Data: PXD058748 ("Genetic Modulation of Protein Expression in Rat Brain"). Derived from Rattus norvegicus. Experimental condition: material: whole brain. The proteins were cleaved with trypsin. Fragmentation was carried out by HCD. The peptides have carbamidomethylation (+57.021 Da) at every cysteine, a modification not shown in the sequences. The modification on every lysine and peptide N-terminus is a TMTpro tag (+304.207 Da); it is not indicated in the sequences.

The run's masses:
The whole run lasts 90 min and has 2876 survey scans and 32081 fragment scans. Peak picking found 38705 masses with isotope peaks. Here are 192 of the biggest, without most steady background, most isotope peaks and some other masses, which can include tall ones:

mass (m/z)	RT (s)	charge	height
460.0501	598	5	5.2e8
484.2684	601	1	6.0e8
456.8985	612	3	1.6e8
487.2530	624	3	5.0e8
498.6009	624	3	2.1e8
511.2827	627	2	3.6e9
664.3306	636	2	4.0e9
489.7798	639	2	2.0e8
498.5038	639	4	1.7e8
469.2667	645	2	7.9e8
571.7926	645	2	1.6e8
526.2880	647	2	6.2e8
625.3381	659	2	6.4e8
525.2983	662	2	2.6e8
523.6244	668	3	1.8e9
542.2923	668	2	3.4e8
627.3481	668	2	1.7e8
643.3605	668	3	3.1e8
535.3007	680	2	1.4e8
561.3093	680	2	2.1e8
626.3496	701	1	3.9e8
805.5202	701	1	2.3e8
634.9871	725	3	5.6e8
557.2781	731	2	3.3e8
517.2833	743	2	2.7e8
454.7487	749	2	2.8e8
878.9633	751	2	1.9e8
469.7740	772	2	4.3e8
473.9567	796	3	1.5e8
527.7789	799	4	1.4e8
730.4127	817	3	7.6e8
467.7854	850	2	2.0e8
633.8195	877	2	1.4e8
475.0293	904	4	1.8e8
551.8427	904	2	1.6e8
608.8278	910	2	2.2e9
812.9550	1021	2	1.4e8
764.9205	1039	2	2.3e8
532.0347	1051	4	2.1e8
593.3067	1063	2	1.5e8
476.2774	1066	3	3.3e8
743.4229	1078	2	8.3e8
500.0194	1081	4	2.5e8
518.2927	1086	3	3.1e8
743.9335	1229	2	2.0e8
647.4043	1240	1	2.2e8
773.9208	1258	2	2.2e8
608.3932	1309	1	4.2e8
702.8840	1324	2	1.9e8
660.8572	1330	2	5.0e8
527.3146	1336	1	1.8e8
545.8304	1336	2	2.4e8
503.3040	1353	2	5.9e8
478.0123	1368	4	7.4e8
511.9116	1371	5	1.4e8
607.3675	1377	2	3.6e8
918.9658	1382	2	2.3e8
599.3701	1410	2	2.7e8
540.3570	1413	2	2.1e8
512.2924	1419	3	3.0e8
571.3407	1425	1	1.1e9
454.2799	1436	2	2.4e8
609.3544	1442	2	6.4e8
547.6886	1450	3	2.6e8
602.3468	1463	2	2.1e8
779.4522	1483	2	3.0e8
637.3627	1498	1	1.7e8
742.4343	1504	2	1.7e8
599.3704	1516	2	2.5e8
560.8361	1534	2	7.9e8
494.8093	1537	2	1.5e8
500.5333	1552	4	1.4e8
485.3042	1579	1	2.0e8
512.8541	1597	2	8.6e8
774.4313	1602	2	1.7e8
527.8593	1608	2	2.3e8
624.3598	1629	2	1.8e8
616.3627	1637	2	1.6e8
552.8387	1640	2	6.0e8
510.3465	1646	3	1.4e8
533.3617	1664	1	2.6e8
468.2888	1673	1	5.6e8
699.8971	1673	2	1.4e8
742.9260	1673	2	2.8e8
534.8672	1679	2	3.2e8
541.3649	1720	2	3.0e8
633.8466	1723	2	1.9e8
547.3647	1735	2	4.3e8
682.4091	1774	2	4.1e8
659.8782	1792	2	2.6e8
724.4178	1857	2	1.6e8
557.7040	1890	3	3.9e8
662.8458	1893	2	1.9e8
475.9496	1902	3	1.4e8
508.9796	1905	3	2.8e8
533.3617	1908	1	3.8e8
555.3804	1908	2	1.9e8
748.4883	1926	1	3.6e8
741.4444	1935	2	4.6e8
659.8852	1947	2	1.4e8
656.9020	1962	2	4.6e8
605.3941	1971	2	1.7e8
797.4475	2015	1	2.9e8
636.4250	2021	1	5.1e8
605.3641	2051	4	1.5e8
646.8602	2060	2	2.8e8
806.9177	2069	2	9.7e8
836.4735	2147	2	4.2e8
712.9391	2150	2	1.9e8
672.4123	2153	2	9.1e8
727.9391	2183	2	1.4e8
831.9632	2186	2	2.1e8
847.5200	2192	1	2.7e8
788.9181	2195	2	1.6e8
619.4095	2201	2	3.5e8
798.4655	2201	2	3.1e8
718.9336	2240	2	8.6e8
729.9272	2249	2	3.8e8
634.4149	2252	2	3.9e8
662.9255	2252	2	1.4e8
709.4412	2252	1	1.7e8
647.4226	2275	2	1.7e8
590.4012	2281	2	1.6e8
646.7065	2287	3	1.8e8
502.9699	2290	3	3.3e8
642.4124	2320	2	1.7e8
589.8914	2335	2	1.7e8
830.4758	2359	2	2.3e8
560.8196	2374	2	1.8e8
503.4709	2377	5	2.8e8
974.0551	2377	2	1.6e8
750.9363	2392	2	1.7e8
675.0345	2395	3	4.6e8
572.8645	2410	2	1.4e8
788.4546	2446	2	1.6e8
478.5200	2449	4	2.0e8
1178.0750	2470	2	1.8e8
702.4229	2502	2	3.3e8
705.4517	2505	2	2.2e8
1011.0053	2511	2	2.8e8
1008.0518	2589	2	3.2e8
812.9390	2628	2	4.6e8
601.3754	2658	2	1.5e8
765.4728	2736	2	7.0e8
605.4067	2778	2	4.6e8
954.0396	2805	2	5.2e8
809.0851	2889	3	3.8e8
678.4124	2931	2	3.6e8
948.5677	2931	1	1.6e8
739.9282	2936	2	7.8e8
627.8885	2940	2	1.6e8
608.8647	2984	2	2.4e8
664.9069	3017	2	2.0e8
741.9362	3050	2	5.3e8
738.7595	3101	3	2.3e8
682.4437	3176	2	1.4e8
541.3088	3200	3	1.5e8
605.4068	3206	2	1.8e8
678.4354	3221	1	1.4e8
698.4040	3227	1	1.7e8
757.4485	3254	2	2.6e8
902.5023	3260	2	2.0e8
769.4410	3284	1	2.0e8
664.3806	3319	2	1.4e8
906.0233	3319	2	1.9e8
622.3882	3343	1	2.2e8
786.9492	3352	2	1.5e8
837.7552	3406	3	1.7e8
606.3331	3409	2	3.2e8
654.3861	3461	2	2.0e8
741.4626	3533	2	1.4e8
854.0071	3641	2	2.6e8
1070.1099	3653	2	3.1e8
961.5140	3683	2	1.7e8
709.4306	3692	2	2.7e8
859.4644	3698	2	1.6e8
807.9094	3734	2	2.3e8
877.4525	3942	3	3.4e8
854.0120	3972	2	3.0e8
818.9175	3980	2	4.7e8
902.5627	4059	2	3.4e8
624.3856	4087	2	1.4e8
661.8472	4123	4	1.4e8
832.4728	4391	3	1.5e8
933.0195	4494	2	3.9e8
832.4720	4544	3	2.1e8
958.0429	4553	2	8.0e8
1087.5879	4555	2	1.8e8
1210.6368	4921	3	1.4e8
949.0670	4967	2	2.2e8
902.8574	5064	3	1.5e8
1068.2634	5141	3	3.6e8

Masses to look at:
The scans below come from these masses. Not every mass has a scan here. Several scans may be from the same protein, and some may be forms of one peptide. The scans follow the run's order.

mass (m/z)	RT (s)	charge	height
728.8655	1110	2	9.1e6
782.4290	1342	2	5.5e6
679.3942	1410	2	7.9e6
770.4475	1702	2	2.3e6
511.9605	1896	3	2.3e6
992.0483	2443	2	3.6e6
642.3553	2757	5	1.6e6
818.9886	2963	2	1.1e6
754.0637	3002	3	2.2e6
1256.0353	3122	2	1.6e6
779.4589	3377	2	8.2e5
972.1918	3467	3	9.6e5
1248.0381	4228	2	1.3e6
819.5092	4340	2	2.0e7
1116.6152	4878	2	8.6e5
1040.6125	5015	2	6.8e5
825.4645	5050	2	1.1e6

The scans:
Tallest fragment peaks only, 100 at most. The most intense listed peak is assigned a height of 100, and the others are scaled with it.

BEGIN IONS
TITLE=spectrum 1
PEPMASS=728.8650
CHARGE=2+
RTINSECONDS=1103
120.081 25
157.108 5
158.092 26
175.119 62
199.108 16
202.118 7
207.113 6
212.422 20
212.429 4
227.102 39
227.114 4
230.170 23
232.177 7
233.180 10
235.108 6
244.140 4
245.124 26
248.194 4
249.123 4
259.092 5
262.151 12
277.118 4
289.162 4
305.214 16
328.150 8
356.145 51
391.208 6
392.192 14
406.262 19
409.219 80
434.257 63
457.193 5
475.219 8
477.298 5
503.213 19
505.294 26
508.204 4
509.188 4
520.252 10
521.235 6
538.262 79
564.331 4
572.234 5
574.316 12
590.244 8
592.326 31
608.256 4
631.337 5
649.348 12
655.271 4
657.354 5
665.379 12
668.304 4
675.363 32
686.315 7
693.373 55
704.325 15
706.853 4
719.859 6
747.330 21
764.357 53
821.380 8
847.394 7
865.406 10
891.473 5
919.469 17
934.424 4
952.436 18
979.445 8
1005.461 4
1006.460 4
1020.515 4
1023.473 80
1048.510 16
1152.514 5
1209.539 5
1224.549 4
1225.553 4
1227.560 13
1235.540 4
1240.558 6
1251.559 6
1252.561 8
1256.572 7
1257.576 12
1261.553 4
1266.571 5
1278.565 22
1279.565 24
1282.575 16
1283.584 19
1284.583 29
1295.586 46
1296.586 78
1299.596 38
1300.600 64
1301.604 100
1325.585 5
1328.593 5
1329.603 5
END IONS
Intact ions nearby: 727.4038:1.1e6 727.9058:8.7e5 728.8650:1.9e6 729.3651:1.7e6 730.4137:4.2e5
Suggested sequence: EASTPEEFSR (very high)
Protein: Citron rho-interacting kinase (Cit, E9PSL7)
Peak labels:
120.081 → F immonium
157.108 → y1-H2O
158.092 → y1-NH3
175.119 → y1
199.108 → int(TP)
207.113 → int(FS-CO)
227.102 → int(PE)
235.108 → int(FS)
244.140 → y2-H2O
245.124 → y2-NH3
249.123 → int(EF-CO)
259.092 → int(EE)
262.151 → y2
277.118 → int(EF)
305.214 → intact tag
328.150 → int(TPE)
356.145 → int(PEE)
391.208 → y3-H2O
392.192 → y3-NH3
406.262 → a1
409.219 → y3
434.257 → b1
457.193 → int(TPEE)
477.298 → a2
503.213 → int(PEEF)
505.294 → b2
520.252 → y4-H2O
521.235 → y4-NH3
538.262 → y4
564.331 → a3
574.316 → b3-H2O
590.244 → int(PEEFS)
592.326 → b3
665.379 → a4
675.363 → b4-H2O
693.373 → b4
719.859 → parent-H2O++
747.330 → y6-NH3
764.357 → y6
847.394 → y7-H2O
865.406 → y7
891.473 → a6
919.469 → b6
934.424 → y8-H2O
952.436 → y8
1005.461 → y9-H2O
1006.460 → y9-H2O isotope
1020.515 → a7
1023.473 → y9
1048.510 → b7

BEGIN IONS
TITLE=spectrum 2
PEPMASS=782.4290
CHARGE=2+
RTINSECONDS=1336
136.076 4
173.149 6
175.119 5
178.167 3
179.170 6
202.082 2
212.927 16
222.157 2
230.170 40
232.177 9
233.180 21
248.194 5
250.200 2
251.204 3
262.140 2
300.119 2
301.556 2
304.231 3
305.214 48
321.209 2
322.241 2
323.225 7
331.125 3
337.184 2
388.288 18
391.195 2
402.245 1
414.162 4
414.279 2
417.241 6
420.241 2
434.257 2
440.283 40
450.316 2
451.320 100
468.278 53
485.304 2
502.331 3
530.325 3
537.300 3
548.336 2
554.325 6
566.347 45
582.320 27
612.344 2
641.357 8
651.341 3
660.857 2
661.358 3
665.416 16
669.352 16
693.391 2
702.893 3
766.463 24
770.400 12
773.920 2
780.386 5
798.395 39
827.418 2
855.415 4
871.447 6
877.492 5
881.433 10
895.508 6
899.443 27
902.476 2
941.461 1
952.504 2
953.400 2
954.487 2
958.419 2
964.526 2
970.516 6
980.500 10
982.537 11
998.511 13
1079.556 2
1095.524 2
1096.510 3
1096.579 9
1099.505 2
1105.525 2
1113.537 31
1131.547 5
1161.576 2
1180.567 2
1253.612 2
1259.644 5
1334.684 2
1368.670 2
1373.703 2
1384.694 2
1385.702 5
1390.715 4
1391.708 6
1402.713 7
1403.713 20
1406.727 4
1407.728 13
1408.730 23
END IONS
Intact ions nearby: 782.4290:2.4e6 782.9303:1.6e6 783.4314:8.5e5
Suggested sequence: YNSETVDK (very high)
Protein: Nardilysin (Nrdc, P47245)
Peak labels:
136.076 → Y immonium
202.082 → int(NS)
305.214 → intact tag
331.125 → int(NSE)
440.283 → a1
451.320 → y1
468.278 → b1
548.336 → y2-H2O
554.325 → a2
566.347 → y2
582.320 → b2
641.357 → a3
651.341 → b3-H2O
665.416 → y3
669.352 → b3
766.463 → y4
770.400 → a4
773.920 → parent-NH3++
780.386 → b4-H2O
798.395 → b4
871.447 → a5
877.492 → y5-H2O
881.433 → b5-H2O
895.508 → y5
899.443 → b5
964.526 → y6-H2O
970.516 → a6
980.500 → b6-H2O
982.537 → y6
998.511 → b6
1079.556 → y7-NH3
1095.524 → b7-H2O
1096.510 → b7-NH3
1096.579 → y7
1113.537 → b7

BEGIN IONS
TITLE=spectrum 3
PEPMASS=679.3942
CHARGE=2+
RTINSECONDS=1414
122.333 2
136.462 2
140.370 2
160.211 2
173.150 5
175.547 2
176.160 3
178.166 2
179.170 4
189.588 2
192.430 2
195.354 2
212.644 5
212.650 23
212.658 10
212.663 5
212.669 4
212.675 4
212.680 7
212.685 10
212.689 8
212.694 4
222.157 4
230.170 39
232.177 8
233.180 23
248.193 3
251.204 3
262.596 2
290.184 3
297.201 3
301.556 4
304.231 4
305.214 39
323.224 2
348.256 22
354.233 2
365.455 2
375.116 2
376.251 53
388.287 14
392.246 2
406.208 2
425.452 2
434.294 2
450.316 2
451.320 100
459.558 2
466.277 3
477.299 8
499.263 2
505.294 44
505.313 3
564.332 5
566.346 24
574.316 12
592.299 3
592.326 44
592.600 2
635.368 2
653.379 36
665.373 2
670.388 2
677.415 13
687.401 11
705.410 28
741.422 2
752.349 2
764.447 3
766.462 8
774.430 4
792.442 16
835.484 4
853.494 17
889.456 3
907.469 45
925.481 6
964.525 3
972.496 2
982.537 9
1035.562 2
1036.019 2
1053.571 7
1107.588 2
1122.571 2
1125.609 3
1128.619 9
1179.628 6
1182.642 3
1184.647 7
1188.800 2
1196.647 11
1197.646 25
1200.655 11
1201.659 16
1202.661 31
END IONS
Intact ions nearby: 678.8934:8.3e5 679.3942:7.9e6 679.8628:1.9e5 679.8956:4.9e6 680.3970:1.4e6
Suggested sequence: AESLSDK (very high)
Protein: Citron rho-interacting kinase (Cit, E9PSL7)
Peak labels:
305.214 → intact tag
348.256 → a1
376.251 → b1
434.294 → y1-NH3
451.320 → y1
477.299 → a2
505.294 → b2
564.332 → a3
566.346 → y2
574.316 → b3-H2O
592.326 → b3
635.368 → y3-H2O
653.379 → y3
670.388 → parent-H2O++
677.415 → a4
687.401 → b4-H2O
705.410 → b4
764.447 → a5
766.462 → y4
774.430 → b5-H2O
792.442 → b5
835.484 → y5-H2O
853.494 → y5
889.456 → b6-H2O
907.469 → b6
964.525 → y6-H2O
982.537 → y6

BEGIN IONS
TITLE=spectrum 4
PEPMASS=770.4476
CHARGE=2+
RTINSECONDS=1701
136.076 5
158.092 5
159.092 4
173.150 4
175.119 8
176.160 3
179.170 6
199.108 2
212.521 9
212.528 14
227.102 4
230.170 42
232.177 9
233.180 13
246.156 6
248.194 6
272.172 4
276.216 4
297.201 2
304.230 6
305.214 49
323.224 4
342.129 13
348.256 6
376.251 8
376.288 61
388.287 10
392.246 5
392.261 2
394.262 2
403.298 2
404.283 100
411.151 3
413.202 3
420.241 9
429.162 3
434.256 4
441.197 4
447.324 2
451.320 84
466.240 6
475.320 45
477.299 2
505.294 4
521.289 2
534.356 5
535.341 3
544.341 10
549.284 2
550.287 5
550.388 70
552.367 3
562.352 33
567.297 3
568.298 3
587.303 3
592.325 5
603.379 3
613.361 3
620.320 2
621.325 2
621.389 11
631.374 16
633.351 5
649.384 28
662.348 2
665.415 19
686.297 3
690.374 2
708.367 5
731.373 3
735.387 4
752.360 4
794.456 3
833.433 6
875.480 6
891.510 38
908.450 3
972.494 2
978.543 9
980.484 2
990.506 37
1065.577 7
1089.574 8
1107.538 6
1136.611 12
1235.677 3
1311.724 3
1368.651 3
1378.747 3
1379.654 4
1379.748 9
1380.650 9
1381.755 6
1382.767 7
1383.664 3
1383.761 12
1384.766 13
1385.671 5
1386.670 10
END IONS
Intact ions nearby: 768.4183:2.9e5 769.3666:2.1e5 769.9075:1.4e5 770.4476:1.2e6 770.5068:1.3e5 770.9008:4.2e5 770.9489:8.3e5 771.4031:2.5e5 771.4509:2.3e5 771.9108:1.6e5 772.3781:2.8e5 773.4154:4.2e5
Suggested sequence: VASSPEDVK (very high)
Protein: Small ribosomal subunit protein mS27 (Mrps27, D4A3E8)
Peak labels:
199.108 → int(PE-CO)
227.102 → int(PE)
305.214 → intact tag
342.129 → int(PED)
376.288 → a1
404.283 → b1
429.162 → int(SPED)
441.197 → int(PEDV)
447.324 → a2
451.320 → y1
475.320 → b2
534.356 → a3
544.341 → b3-H2O
550.388 → y2
562.352 → b3
621.389 → a4
631.374 → b4-H2O
649.384 → b4
665.415 → y3
794.456 → y4
875.480 → b6
891.510 → y5
972.494 → b7-H2O
978.543 → y6
990.506 → b7
1065.577 → y7
1089.574 → b8
1136.611 → y8

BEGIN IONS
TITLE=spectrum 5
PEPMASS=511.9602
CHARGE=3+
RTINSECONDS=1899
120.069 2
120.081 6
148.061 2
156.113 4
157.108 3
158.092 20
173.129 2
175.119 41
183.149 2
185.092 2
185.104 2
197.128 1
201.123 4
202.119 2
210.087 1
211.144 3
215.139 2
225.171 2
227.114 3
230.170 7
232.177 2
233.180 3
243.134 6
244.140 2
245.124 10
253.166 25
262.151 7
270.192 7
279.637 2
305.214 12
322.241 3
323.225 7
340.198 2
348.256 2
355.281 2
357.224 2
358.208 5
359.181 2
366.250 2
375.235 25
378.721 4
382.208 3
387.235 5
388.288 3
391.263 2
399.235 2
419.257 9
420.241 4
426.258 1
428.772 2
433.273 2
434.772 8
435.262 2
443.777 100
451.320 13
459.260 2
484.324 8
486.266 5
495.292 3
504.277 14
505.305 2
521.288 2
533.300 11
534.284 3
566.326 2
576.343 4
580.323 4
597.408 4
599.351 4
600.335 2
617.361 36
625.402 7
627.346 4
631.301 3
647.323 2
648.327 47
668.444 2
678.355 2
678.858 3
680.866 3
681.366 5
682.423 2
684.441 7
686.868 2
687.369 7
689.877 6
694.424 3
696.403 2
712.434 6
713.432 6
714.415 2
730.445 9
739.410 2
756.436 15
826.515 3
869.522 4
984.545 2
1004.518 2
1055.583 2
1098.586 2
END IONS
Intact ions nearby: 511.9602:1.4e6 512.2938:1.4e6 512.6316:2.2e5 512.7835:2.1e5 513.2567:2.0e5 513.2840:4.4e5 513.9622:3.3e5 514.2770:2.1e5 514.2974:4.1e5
Suggested sequence: NNDIRLELSR (very high)
Protein: Neurexin-3 (Nrxn3, Q07310)
Peak labels:
157.108 → y1-H2O
158.092 → y1-NH3
173.129 → int(LS-CO)
175.119 → y1
201.123 → int(LS)
215.139 → int(LE-CO)
243.134 → int(LE)
244.140 → y2-H2O
245.124 → y2-NH3
262.151 → y2
270.192 → int(IR)
305.214 → intact tag
357.224 → y3-H2O
358.208 → y3-NH3
375.235 → y3
378.721 → y6-NH3++
387.235 → y6++
391.263 → a1
399.235 → int(RLE)
419.257 → b1
434.772 → y7-H2O++
435.262 → y7-NH3++
443.777 → y7++
459.260 → b5++
486.266 → y4-H2O
504.277 → y4
505.305 → a2
533.300 → b2
580.323 → b7++
599.351 → y5-H2O
600.335 → y5-NH3
617.361 → y5
631.301 → b3-NH3
648.327 → b3
756.436 → y6-NH3
869.522 → y7-NH3
984.545 → y8-NH3
1098.586 → y9-NH3

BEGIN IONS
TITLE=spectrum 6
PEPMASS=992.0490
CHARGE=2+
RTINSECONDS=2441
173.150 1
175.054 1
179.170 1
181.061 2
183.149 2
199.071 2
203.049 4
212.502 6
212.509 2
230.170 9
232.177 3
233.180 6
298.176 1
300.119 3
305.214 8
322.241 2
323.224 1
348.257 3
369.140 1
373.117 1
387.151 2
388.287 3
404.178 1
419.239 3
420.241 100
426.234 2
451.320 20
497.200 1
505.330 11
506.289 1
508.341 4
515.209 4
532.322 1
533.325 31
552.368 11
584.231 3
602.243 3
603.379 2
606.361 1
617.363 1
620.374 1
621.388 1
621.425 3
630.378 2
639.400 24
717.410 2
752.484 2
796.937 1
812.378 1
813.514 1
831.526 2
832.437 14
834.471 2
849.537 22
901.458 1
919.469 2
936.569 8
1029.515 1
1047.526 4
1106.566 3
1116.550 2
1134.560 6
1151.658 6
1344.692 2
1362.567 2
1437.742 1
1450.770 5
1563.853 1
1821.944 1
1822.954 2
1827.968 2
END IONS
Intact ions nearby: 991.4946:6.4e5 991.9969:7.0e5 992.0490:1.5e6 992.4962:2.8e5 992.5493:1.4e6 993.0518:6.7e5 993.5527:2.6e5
Suggested sequence: DIPSDSQSPISTK (very high)
Protein: Myb-binding protein 1A (Mybbp1a, O35821)
Peak labels:
298.176 → int(IPS)
300.119 → int(PSD)
305.214 → intact tag
387.151 → int(PSDS)
420.241 → b1
426.234 → int(QSPI)
451.320 → y1
505.330 → a2
515.209 → int(PSDSQ)
533.325 → b2
552.368 → y2
602.243 → int(PSDSQS)
621.388 → y3-H2O
630.378 → b3
639.400 → y3
717.410 → b4
752.484 → y4
831.526 → y5-H2O
832.437 → b5
849.537 → y5
901.458 → b6-H2O
919.469 → b6
936.569 → y6
1029.515 → b7-H2O
1047.526 → b7
1106.566 → a8
1116.550 → b8-H2O
1134.560 → b8
1151.658 → y8
1344.692 → b10
1450.770 → y11
1563.853 → y12

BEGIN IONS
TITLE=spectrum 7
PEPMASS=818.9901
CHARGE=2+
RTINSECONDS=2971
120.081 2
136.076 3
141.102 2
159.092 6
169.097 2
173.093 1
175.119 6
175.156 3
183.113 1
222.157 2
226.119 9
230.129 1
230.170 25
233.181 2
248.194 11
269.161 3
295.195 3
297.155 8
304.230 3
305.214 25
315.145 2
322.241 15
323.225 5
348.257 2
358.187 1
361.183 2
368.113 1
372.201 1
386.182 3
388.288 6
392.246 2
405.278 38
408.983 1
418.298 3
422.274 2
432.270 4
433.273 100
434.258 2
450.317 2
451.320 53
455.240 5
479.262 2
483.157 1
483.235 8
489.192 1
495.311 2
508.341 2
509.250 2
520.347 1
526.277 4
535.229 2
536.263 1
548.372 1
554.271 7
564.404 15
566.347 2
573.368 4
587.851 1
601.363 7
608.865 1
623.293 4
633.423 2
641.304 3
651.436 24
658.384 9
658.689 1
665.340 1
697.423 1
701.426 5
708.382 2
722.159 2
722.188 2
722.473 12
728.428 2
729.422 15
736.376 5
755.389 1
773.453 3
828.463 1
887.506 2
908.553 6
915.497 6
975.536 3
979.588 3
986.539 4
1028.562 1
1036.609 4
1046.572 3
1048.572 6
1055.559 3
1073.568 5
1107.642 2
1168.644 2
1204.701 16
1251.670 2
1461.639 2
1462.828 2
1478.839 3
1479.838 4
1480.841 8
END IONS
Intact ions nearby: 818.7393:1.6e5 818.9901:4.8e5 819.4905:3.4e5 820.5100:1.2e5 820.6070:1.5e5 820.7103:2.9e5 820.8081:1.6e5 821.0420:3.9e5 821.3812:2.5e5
Suggested sequence: QPAGAWASIK (very high)
Protein: A-kinase anchor protein 5 (Akap5, P24587)
Peak labels:
141.102 → int(PA-CO)
159.092 → W immonium
169.097 → int(PA)
226.119 → int(PAG)
297.155 → int(PAGA)
305.214 → intact tag
315.145 → int(GAW)
386.182 → int(AGAW)
405.278 → a1
433.273 → b1
451.320 → y1
483.235 → int(PAGAW)
554.271 → int(PAGAWA)
564.404 → y2
573.368 → a3
601.363 → b3
633.423 → y3-H2O
651.436 → y3
658.384 → b4
701.426 → a5
722.473 → y4
729.422 → b5
887.506 → a6
908.553 → y5
915.497 → b6
979.588 → y6
986.539 → b7
1036.609 → y7
1055.559 → b8-H2O
1073.568 → b8
1107.642 → y8
1168.644 → b9-H2O
1204.701 → y9

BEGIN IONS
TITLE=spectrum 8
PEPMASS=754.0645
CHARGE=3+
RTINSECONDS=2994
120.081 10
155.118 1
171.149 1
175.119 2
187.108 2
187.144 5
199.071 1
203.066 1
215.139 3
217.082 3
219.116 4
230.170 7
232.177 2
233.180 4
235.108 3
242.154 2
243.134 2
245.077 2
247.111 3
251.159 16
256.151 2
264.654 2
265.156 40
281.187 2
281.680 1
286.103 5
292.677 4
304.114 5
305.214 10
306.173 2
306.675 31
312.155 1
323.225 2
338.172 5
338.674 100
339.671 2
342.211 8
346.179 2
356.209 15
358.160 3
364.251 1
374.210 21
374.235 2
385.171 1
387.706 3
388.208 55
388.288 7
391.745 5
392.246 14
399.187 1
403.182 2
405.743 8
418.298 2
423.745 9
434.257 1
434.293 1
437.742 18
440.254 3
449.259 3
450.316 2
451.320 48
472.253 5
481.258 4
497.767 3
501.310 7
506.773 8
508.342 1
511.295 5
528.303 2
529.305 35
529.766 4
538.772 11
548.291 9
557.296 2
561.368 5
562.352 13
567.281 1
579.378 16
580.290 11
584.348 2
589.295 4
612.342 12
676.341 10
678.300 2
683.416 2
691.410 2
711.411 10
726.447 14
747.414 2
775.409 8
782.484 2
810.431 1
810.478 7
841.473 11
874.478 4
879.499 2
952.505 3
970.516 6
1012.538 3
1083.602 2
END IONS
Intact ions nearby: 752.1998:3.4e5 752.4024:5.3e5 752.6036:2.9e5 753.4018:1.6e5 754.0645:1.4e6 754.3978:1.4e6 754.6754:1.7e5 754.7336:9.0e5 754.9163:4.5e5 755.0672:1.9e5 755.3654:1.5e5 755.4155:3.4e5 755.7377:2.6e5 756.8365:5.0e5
Suggested sequence: SHM(+15.99)VVSDTLEDFQK (very high)
Protein: Bifunctional glutamate/proline--tRNA ligase (Eprs1, A0A8I6GJ92)
Peak labels:
120.081 → F immonium
187.108 → int(VS)
187.144 → int(TL-CO)
199.071 → int(DT-H2O)
203.066 → int(SD)
215.139 → int(TL)
217.082 → int(DT)
219.116 → int(M(+15.99)V-CO)
243.134 → int(LE)
245.077 → int(ED)
247.111 → int(M(+15.99)V)
256.151 → b2-H2O++
265.156 → b2++
281.680 → y2-NH3++
286.103 → int(SDT-H2O)
304.114 → int(SDT)
305.214 → intact tag
338.674 → b3++
346.179 → int(M(+15.99)VV)
358.160 → int(LED)
364.251 → a1
388.208 → b4++
392.246 → b1
403.182 → int(VSDT)
434.293 → y1-NH3
437.742 → b5++
451.320 → y1
472.253 → b6-H2O++
481.258 → b6++
501.310 → a2
511.295 → b2-H2O
529.305 → b2
529.766 → b7-H2O++
538.772 → b7++
561.368 → y2-H2O
562.352 → y2-NH3
579.378 → y2
580.290 → b8-H2O++
589.295 → b8++
612.342 → b3-CH4SO
676.341 → b3
711.411 → b4-CH4SO
726.447 → y3
747.414 → a4
775.409 → b4
810.478 → b5-CH4SO
841.473 → y4
874.478 → b5
952.505 → y5-H2O
970.516 → y5
1012.538 → b7-CH4SO
1083.602 → y6

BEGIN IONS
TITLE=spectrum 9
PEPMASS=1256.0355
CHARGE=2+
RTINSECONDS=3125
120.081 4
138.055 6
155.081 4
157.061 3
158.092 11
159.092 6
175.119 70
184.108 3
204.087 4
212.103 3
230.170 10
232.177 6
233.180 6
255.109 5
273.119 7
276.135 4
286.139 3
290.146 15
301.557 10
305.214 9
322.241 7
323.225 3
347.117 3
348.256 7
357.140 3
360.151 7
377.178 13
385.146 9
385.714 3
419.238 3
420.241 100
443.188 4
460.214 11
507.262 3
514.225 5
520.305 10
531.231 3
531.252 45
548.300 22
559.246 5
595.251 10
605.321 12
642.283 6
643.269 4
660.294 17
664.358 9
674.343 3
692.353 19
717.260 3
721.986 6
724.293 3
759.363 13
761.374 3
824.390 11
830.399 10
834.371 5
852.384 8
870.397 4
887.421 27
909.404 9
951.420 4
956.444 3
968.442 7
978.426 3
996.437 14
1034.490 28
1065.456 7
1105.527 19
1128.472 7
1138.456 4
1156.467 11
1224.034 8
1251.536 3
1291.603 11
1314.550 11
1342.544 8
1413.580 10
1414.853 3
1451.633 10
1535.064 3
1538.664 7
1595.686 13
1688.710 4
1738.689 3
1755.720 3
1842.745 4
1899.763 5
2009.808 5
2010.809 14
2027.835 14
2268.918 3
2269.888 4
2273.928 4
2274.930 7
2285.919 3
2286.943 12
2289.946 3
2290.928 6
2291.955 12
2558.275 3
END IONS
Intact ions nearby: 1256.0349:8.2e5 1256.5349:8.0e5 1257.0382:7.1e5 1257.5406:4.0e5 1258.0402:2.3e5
Suggested sequence: DQGSCGSCWAFGAVEAM(+15.99)SDR (very high)
Protein: Cathepsin B (Ctsb, P00787)
Peak labels:
120.081 → F immonium
158.092 → y1-NH3
159.092 → W immonium
175.119 → y1
273.119 → y2-NH3
276.135 → int(AFG)
290.146 → y2
305.214 → intact tag
347.117 → int(CW)
360.151 → y3-NH3
377.178 → y3
420.241 → b1
460.214 → y4-CH4SO
520.305 → a2
531.252 → y5-CH4SO
548.300 → b2
595.251 → y5
605.321 → b3
660.294 → y6-CH4SO
664.358 → a4
674.343 → b4-H2O
692.353 → b4
724.293 → y6
759.363 → y7-CH4SO
824.390 → a5
830.399 → y8-CH4SO
834.371 → b5-H2O
852.384 → b5
887.421 → y9-CH4SO
909.404 → b6
951.420 → y9
968.442 → a7
978.426 → b7-H2O
996.437 → b7
1034.490 → y10-CH4SO
1105.527 → y11-CH4SO
1128.472 → a8
1138.456 → b8-H2O
1156.467 → b8
1224.034 → parent-CH4SO++
1291.603 → y12-CH4SO
1314.550 → a9
1342.544 → b9
1413.580 → b10
1451.633 → y13-CH4SO
1538.664 → y14-CH4SO
1595.686 → y15-CH4SO
1688.710 → b13
1755.720 → y16-CH4SO
1842.745 → y17-CH4SO
1899.763 → y18-CH4SO
2027.835 → y19-CH4SO

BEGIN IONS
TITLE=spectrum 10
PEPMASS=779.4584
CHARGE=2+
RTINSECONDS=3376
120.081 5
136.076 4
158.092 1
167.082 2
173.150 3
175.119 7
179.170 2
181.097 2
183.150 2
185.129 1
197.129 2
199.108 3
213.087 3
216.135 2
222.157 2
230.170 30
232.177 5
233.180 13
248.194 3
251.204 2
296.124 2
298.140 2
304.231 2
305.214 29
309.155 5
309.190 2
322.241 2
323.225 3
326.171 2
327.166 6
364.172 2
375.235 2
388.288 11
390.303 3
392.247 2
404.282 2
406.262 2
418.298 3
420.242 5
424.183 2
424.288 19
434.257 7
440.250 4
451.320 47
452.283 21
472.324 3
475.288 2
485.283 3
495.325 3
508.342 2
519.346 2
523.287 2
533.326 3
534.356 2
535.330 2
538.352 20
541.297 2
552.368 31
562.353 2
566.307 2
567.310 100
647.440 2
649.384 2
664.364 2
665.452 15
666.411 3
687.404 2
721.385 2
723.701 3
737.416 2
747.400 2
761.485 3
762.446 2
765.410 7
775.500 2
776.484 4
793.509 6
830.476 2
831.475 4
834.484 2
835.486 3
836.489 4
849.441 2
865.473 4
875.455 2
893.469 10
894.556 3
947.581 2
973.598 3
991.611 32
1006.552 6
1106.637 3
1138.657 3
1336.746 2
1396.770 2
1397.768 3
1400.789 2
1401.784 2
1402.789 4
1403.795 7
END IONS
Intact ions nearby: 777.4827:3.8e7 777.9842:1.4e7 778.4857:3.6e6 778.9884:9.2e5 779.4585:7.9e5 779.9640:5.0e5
Suggested sequence: FDPTQLTK (very high)
Protein: SANT and BTB domain regulator of class switch recombination (Sanbr, A1A5R8)
Peak labels:
120.081 → F immonium
181.097 → int(PT-H2O)
199.108 → int(PT)
213.087 → int(DP)
305.214 → intact tag
309.155 → int(PTQ-H2O)
327.166 → int(PTQ)
424.288 → a1
440.250 → int(PTQL)
451.320 → y1
452.283 → b1
534.356 → y2-H2O
541.297 → int(PTQLT)
552.368 → y2
567.310 → b2
647.440 → y3-H2O
664.364 → b3
665.452 → y3
737.416 → a4
747.400 → b4-H2O
765.410 → b4
775.500 → y4-H2O
776.484 → y4-NH3
793.509 → y4
865.473 → a5
875.455 → b5-H2O
893.469 → b5
894.556 → y5
973.598 → y6-H2O
991.611 → y6
1006.552 → b6
1106.637 → y7

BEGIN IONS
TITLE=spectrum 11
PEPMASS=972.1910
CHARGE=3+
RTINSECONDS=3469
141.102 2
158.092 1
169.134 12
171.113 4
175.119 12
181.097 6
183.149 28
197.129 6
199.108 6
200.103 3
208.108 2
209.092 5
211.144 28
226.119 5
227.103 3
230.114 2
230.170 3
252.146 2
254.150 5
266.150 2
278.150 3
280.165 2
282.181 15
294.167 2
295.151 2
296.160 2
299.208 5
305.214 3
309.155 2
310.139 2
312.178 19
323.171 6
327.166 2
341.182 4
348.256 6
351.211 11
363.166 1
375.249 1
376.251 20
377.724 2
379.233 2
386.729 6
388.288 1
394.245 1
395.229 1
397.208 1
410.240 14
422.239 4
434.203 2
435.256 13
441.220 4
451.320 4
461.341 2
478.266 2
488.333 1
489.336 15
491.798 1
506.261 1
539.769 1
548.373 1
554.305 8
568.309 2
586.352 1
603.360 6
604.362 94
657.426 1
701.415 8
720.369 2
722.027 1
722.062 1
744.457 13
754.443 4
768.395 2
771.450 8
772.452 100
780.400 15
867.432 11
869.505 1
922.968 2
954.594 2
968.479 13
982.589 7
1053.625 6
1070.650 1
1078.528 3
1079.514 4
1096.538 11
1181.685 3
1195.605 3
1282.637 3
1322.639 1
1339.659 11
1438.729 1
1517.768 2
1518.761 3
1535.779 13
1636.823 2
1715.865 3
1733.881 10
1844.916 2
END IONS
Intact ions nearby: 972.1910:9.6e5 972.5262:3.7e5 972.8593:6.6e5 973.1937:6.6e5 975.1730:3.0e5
Suggested sequence: ALDPAPLAQPTPVGSVQTSPELEHR (very high)
Protein: Transmembrane protein 266 (Tmem266, D3ZYW8)
Peak labels:
158.092 → y1-NH3
169.134 → int(PV-CO)
171.113 → int(PT-CO)
175.119 → y1
181.097 → int(PT-H2O)
183.149 → int(PL-CO)
197.129 → int(PV)
199.108 → int(PT)
200.103 → int(AQ)
209.092 → int(PE-H2O)
211.144 → int(PL)
226.119 → int(QP)
227.103 → int(PE)
230.114 → int(QT)
254.150 → int(PVG)
266.150 → int(PAP)
278.150 → int(PTP-H2O)
282.181 → int(APL)
294.167 → y2-H2O
295.151 → y2-NH3
296.160 → int(PTP)
305.214 → intact tag
309.155 → int(QPT-H2O)
312.178 → y2
327.166 → int(QPT)
341.182 → int(PVGS)
348.256 → a1
376.251 → b1
379.233 → int(PAPL)
395.229 → int(PTPV)
397.208 → int(LDPA)
410.240 → int(PLAQ)
441.220 → y3
461.341 → a2
489.336 → b2
539.769 → y9-H2O++
554.305 → y4
568.309 → int(PVGSVQ)
586.352 → b3-H2O
604.362 → b3
701.415 → b4
744.457 → a5
754.443 → b5-H2O
768.395 → y14++
772.452 → b5
780.400 → y6
867.432 → y7
869.505 → b6
922.968 → y17-NH3++
954.594 → a7
968.479 → y8
982.589 → b7
1053.625 → b8
1078.528 → y9-H2O
1079.514 → y9-NH3
1096.538 → y9
1181.685 → b9
1195.605 → y10
1282.637 → y11
1322.639 → y12-NH3
1339.659 → y12
1438.729 → y13
1517.768 → y14-H2O
1518.761 → y14-NH3
1535.779 → y14
1636.823 → y15
1715.865 → y16-H2O
1733.881 → y16
1844.916 → y17-NH3

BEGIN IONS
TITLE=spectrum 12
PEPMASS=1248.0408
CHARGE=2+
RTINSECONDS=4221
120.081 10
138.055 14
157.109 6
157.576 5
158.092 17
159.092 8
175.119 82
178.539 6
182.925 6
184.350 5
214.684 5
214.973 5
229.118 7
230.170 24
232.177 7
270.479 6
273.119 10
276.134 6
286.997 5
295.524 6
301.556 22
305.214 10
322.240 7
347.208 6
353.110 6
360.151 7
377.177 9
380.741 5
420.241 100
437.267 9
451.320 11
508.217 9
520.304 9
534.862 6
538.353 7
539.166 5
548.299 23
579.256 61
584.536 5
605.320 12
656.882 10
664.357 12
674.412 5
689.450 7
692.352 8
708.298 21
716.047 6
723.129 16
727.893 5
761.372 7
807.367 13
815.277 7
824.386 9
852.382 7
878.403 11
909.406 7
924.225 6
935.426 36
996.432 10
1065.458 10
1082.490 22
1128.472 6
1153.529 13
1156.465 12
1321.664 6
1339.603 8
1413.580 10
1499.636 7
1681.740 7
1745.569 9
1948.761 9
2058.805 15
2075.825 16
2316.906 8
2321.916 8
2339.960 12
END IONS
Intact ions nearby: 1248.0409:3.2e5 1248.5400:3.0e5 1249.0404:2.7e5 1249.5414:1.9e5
Relative to scan 9, this peptide measures about 15.99 Da lighter. Shared peaks include scan 9's b4, b5, b6, b7, b8, b10, y1 and y3. Shifted by that mass: that scan's y5 to 579.256, y6 to 708.298, y9 to 935.426.
Suggested sequence: DQGSCGSCWAFGAVEAMSDR (very high)
Protein: Cathepsin B (Ctsb, P00787)
Peak labels:
120.081 → F immonium
157.109 → y1-H2O
158.092 → y1-NH3
159.092 → W immonium
175.119 → y1
229.118 → int(VE)
273.119 → y2-NH3
276.134 → int(AFG)
305.214 → intact tag
360.151 → y3-NH3
377.177 → y3
420.241 → b1
508.217 → y4
520.304 → a2
548.299 → b2
579.256 → y5
605.320 → b3
664.357 → a4
692.352 → b4
708.298 → y6
807.367 → y7
824.386 → a5
852.382 → b5
878.403 → y8
909.406 → b6
935.426 → y9
996.432 → b7
1065.458 → y10-NH3
1082.490 → y10
1128.472 → a8
1153.529 → y11
1156.465 → b8
1339.603 → y12
1413.580 → b10
1499.636 → y13
2058.805 → y19-NH3
2075.825 → y19

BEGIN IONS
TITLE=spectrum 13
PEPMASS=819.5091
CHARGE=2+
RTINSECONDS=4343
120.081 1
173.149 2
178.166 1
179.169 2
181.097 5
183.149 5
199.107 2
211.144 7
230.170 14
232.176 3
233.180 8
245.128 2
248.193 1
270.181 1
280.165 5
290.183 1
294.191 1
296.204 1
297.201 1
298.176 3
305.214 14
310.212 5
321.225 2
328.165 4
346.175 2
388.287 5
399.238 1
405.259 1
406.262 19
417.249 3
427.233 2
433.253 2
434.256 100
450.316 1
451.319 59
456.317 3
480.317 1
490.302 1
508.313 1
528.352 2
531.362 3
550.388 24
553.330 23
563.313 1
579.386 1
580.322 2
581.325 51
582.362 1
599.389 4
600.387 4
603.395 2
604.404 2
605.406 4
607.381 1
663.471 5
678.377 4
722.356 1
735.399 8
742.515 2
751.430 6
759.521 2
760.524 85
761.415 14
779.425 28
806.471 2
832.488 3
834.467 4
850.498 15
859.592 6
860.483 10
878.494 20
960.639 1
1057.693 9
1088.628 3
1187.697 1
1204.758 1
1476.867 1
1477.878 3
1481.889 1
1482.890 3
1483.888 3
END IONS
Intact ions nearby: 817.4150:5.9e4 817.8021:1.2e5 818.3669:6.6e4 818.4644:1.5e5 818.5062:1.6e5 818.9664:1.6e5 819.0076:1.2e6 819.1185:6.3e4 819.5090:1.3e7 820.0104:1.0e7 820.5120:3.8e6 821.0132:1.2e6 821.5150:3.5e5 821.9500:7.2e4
Suggested sequence: EFPTVPLVK (very high)
Protein: UTP--glucose-1-phosphate uridylyltransferase (Ugp2, A0A9K3Y8H8)
Peak labels:
120.081 → F immonium
181.097 → int(PT-H2O)
183.149 → int(PL-CO)
199.107 → int(PT)
211.144 → int(PL)
245.128 → int(FP)
280.165 → int(PTV-H2O)
298.176 → int(PTV)
305.214 → intact tag
310.212 → int(VPL)
328.165 → int(FPT-H2O)
346.175 → int(FPT)
406.262 → a1
434.256 → b1
451.319 → y1
508.313 → int(PTVPL)
550.388 → y2
553.330 → a2
563.313 → b2-H2O
581.325 → b2
607.381 → int(PTVPLV)
663.471 → y3
678.377 → b3
742.515 → y4-H2O
751.430 → a4
760.524 → y4
761.415 → b4-H2O
779.425 → b4
850.498 → a5
859.592 → y5
860.483 → b5-H2O
878.494 → b5
960.639 → y6
1057.693 → y7
1088.628 → b7
1187.697 → b8
1204.758 → y8

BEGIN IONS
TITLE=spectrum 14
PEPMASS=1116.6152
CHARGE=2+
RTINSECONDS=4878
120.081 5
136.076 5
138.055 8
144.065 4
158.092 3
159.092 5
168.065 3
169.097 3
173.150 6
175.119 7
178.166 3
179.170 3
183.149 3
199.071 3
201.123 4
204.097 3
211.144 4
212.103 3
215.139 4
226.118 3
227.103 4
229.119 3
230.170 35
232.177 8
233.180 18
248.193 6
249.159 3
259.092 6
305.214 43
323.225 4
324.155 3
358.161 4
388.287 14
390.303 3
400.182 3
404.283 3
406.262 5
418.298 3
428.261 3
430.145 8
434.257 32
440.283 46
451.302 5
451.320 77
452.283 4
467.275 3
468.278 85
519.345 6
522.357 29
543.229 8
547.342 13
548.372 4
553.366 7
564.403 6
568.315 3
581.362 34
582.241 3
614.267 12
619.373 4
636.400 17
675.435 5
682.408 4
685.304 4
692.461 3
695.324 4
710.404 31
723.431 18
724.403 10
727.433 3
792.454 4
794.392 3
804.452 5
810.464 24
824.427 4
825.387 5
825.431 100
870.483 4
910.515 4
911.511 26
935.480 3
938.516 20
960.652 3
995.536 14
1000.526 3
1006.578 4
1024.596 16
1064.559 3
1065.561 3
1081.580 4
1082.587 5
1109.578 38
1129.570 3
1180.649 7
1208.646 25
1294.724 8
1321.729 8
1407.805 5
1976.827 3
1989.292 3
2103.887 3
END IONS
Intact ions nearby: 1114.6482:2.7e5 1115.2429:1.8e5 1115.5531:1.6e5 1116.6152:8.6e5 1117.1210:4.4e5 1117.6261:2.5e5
Suggested sequence: YLEDLGNVLTSSNAK (high)
Protein: Acyl-CoA-binding domain-containing protein 5 (Acbd5, A0A8I6AH07)
Peak labels:
136.076 → Y immonium
201.123 → int(DL-CO)
215.139 → int(LT)
229.119 → int(DL)
305.214 → intact tag
358.161 → int(LED)
400.182 → int(DLGN)
440.283 → a1
451.320 → y1
468.278 → b1
522.357 → y2
553.366 → a2
581.362 → b2
619.373 → y3-NH3
636.400 → y3
682.408 → a3
710.404 → b3
723.431 → y4
792.454 → y5-H2O
810.464 → y5
825.431 → b4
910.515 → a5
911.511 → y6
938.516 → b5
995.536 → b6
1006.578 → y7-H2O
1024.596 → y7
1081.580 → a7
1082.587 → a7 isotope
1109.578 → b7
1180.649 → a8
1208.646 → b8
1294.724 → y10
1321.729 → b9
1407.805 → y11

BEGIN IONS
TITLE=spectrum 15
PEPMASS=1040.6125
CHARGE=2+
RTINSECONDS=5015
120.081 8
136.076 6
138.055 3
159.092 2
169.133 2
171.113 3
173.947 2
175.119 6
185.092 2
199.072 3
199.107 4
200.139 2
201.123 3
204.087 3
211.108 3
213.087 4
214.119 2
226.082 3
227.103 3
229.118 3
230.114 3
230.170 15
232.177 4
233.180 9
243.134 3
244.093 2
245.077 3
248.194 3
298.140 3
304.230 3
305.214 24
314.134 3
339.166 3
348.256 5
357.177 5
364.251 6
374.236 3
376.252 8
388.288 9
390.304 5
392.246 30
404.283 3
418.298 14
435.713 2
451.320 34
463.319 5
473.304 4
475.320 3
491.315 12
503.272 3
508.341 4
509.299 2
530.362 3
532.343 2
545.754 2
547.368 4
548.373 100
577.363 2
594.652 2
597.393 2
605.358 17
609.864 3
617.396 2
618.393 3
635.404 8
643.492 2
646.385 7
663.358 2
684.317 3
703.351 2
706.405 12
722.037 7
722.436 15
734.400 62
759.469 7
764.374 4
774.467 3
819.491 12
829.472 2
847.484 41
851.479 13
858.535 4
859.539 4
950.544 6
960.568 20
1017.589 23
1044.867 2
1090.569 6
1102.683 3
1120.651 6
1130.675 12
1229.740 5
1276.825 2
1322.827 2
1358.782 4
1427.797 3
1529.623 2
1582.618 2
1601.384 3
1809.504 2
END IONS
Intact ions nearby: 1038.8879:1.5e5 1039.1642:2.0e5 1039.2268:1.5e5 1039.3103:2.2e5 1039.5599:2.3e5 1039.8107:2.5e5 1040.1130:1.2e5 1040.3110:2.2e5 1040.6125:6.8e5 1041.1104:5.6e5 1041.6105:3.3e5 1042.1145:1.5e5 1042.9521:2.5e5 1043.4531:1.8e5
Suggested sequence: SVNEILGLVESSPK (very high)
Protein: Caspase activity and apoptosis inhibitor 1 (Caap1, G3V6Y7)
Peak labels:
171.113 → int(LG)
185.092 → int(SP)
201.123 → int(VE-CO)
211.108 → int(VE-H2O)
214.119 → int(VN)
226.082 → int(NE-H2O)
229.118 → int(VE)
243.134 → int(EI)
244.093 → int(NE)
305.214 → intact tag
339.166 → int(NEI-H2O)
357.177 → int(NEI)
364.251 → a1
392.246 → b1
451.320 → y1
463.319 → a2
473.304 → b2-H2O
491.315 → b2
530.362 → y2-H2O
548.373 → y2
577.363 → a3
605.358 → b3
617.396 → y3-H2O
635.404 → y3
706.405 → a4
722.436 → y4
734.400 → b4
819.491 → a5
829.472 → b5-H2O
847.484 → b5
851.479 → y5
950.544 → y6
960.568 → b6
1017.589 → b7
1102.683 → a8
1120.651 → y8
1130.675 → b8
1229.740 → b9
1358.782 → b10
1427.797 → b11-H2O

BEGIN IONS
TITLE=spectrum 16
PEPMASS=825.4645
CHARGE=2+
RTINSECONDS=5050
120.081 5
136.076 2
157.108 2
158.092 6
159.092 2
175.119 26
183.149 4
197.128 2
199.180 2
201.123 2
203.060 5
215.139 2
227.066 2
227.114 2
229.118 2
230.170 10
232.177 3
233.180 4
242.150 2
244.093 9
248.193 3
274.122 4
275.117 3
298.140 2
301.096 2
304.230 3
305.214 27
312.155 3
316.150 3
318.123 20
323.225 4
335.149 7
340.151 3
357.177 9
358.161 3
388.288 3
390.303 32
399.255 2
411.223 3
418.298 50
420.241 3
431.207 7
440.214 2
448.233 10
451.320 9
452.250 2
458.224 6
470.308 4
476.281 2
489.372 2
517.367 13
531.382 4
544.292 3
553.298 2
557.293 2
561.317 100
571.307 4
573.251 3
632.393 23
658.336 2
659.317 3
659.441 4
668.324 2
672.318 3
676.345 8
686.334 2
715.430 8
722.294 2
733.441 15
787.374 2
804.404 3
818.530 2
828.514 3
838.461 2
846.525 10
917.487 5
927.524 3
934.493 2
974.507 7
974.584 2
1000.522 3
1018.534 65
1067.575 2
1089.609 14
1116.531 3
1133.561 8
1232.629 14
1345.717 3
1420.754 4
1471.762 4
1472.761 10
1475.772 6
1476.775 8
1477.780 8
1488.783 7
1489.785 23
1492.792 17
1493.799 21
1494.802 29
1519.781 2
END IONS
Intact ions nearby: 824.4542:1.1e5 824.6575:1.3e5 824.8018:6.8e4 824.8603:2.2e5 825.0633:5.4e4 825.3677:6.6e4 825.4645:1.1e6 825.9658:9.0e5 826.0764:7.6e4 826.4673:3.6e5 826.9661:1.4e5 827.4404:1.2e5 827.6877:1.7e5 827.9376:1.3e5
Suggested sequence: IVDTLQDIICR (very high)
Protein: Sec1 family domain containing 2 (Scfd2, Q5U2R9)
Peak labels:
157.108 → y1-H2O
158.092 → y1-NH3
175.119 → y1
197.128 → int(TL-H2O)
201.123 → int(DI-CO)
215.139 → int(TL)
229.118 → int(DI)
242.150 → int(LQ)
244.093 → int(QD)
274.122 → int(IC)
298.140 → int(VDT-H2O)
305.214 → intact tag
316.150 → int(VDT)
318.123 → y2-NH3
335.149 → y2
357.177 → int(LQD)
390.303 → a1
418.298 → b1
431.207 → y3-NH3
448.233 → y3
458.224 → int(DTLQ)
489.372 → a2
517.367 → b2
544.292 → y4-NH3
561.317 → y4
632.393 → b3
658.336 → y5-H2O
659.317 → y5-NH3
676.345 → y5
715.430 → b4-H2O
733.441 → b4
787.374 → y6-NH3
804.404 → y6
818.530 → a5
828.514 → b5-H2O
846.525 → b5
917.487 → y7
974.584 → b6
1000.522 → y8-H2O
1018.534 → y8
1089.609 → b7
1116.531 → y9-NH3
1133.561 → y9
1232.629 → y10

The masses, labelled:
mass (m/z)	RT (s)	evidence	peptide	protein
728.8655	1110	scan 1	EASTPEEFSR	Cit
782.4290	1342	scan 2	YNSETVDK	Nrdc
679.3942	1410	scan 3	AESLSDK	Cit
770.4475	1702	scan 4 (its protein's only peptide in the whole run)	VASSPEDVK	Mrps27 (rests on one peptide)
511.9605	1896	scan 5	NNDIRLELSR	Nrxn3
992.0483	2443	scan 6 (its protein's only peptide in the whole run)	DIPSDSQSPISTK	Mybbp1a (rests on one peptide)
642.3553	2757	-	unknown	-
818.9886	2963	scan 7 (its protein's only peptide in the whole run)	QPAGAWASIK	Akap5 (rests on one peptide)
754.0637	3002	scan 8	SHM(+15.99)VVSDTLEDFQK	Eprs1
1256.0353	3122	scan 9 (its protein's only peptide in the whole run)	DQGSCGSCWAFGAVEAM(+15.99)SDR	Ctsb (rests on one peptide)
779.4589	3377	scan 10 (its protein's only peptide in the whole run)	FDPTQLTK	Sanbr (rests on one peptide)
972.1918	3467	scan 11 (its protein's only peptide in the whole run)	ALDPAPLAQPTPVGSVQTSPELEHR	Tmem266 (rests on one peptide)
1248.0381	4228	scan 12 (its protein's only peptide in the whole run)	DQGSCGSCWAFGAVEAMSDR	Ctsb (rests on one peptide)
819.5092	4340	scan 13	EFPTVPLVK	Ugp2
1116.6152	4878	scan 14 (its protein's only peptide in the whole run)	YLEDLGNVLTSSNAK	Acbd5 (rests on one peptide)
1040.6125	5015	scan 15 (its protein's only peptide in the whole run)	SVNEILGLVESSPK	Caap1 (rests on one peptide)
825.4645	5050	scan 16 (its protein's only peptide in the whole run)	IVDTLQDIICR	Scfd2 (rests on one peptide)

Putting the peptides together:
- Scans 1 and 3: 2 peptides of Citron rho-interacting kinase (Cit, E9PSL7). These scans cover residues 1155-1161 and 1368-1377 of its 2055 residues.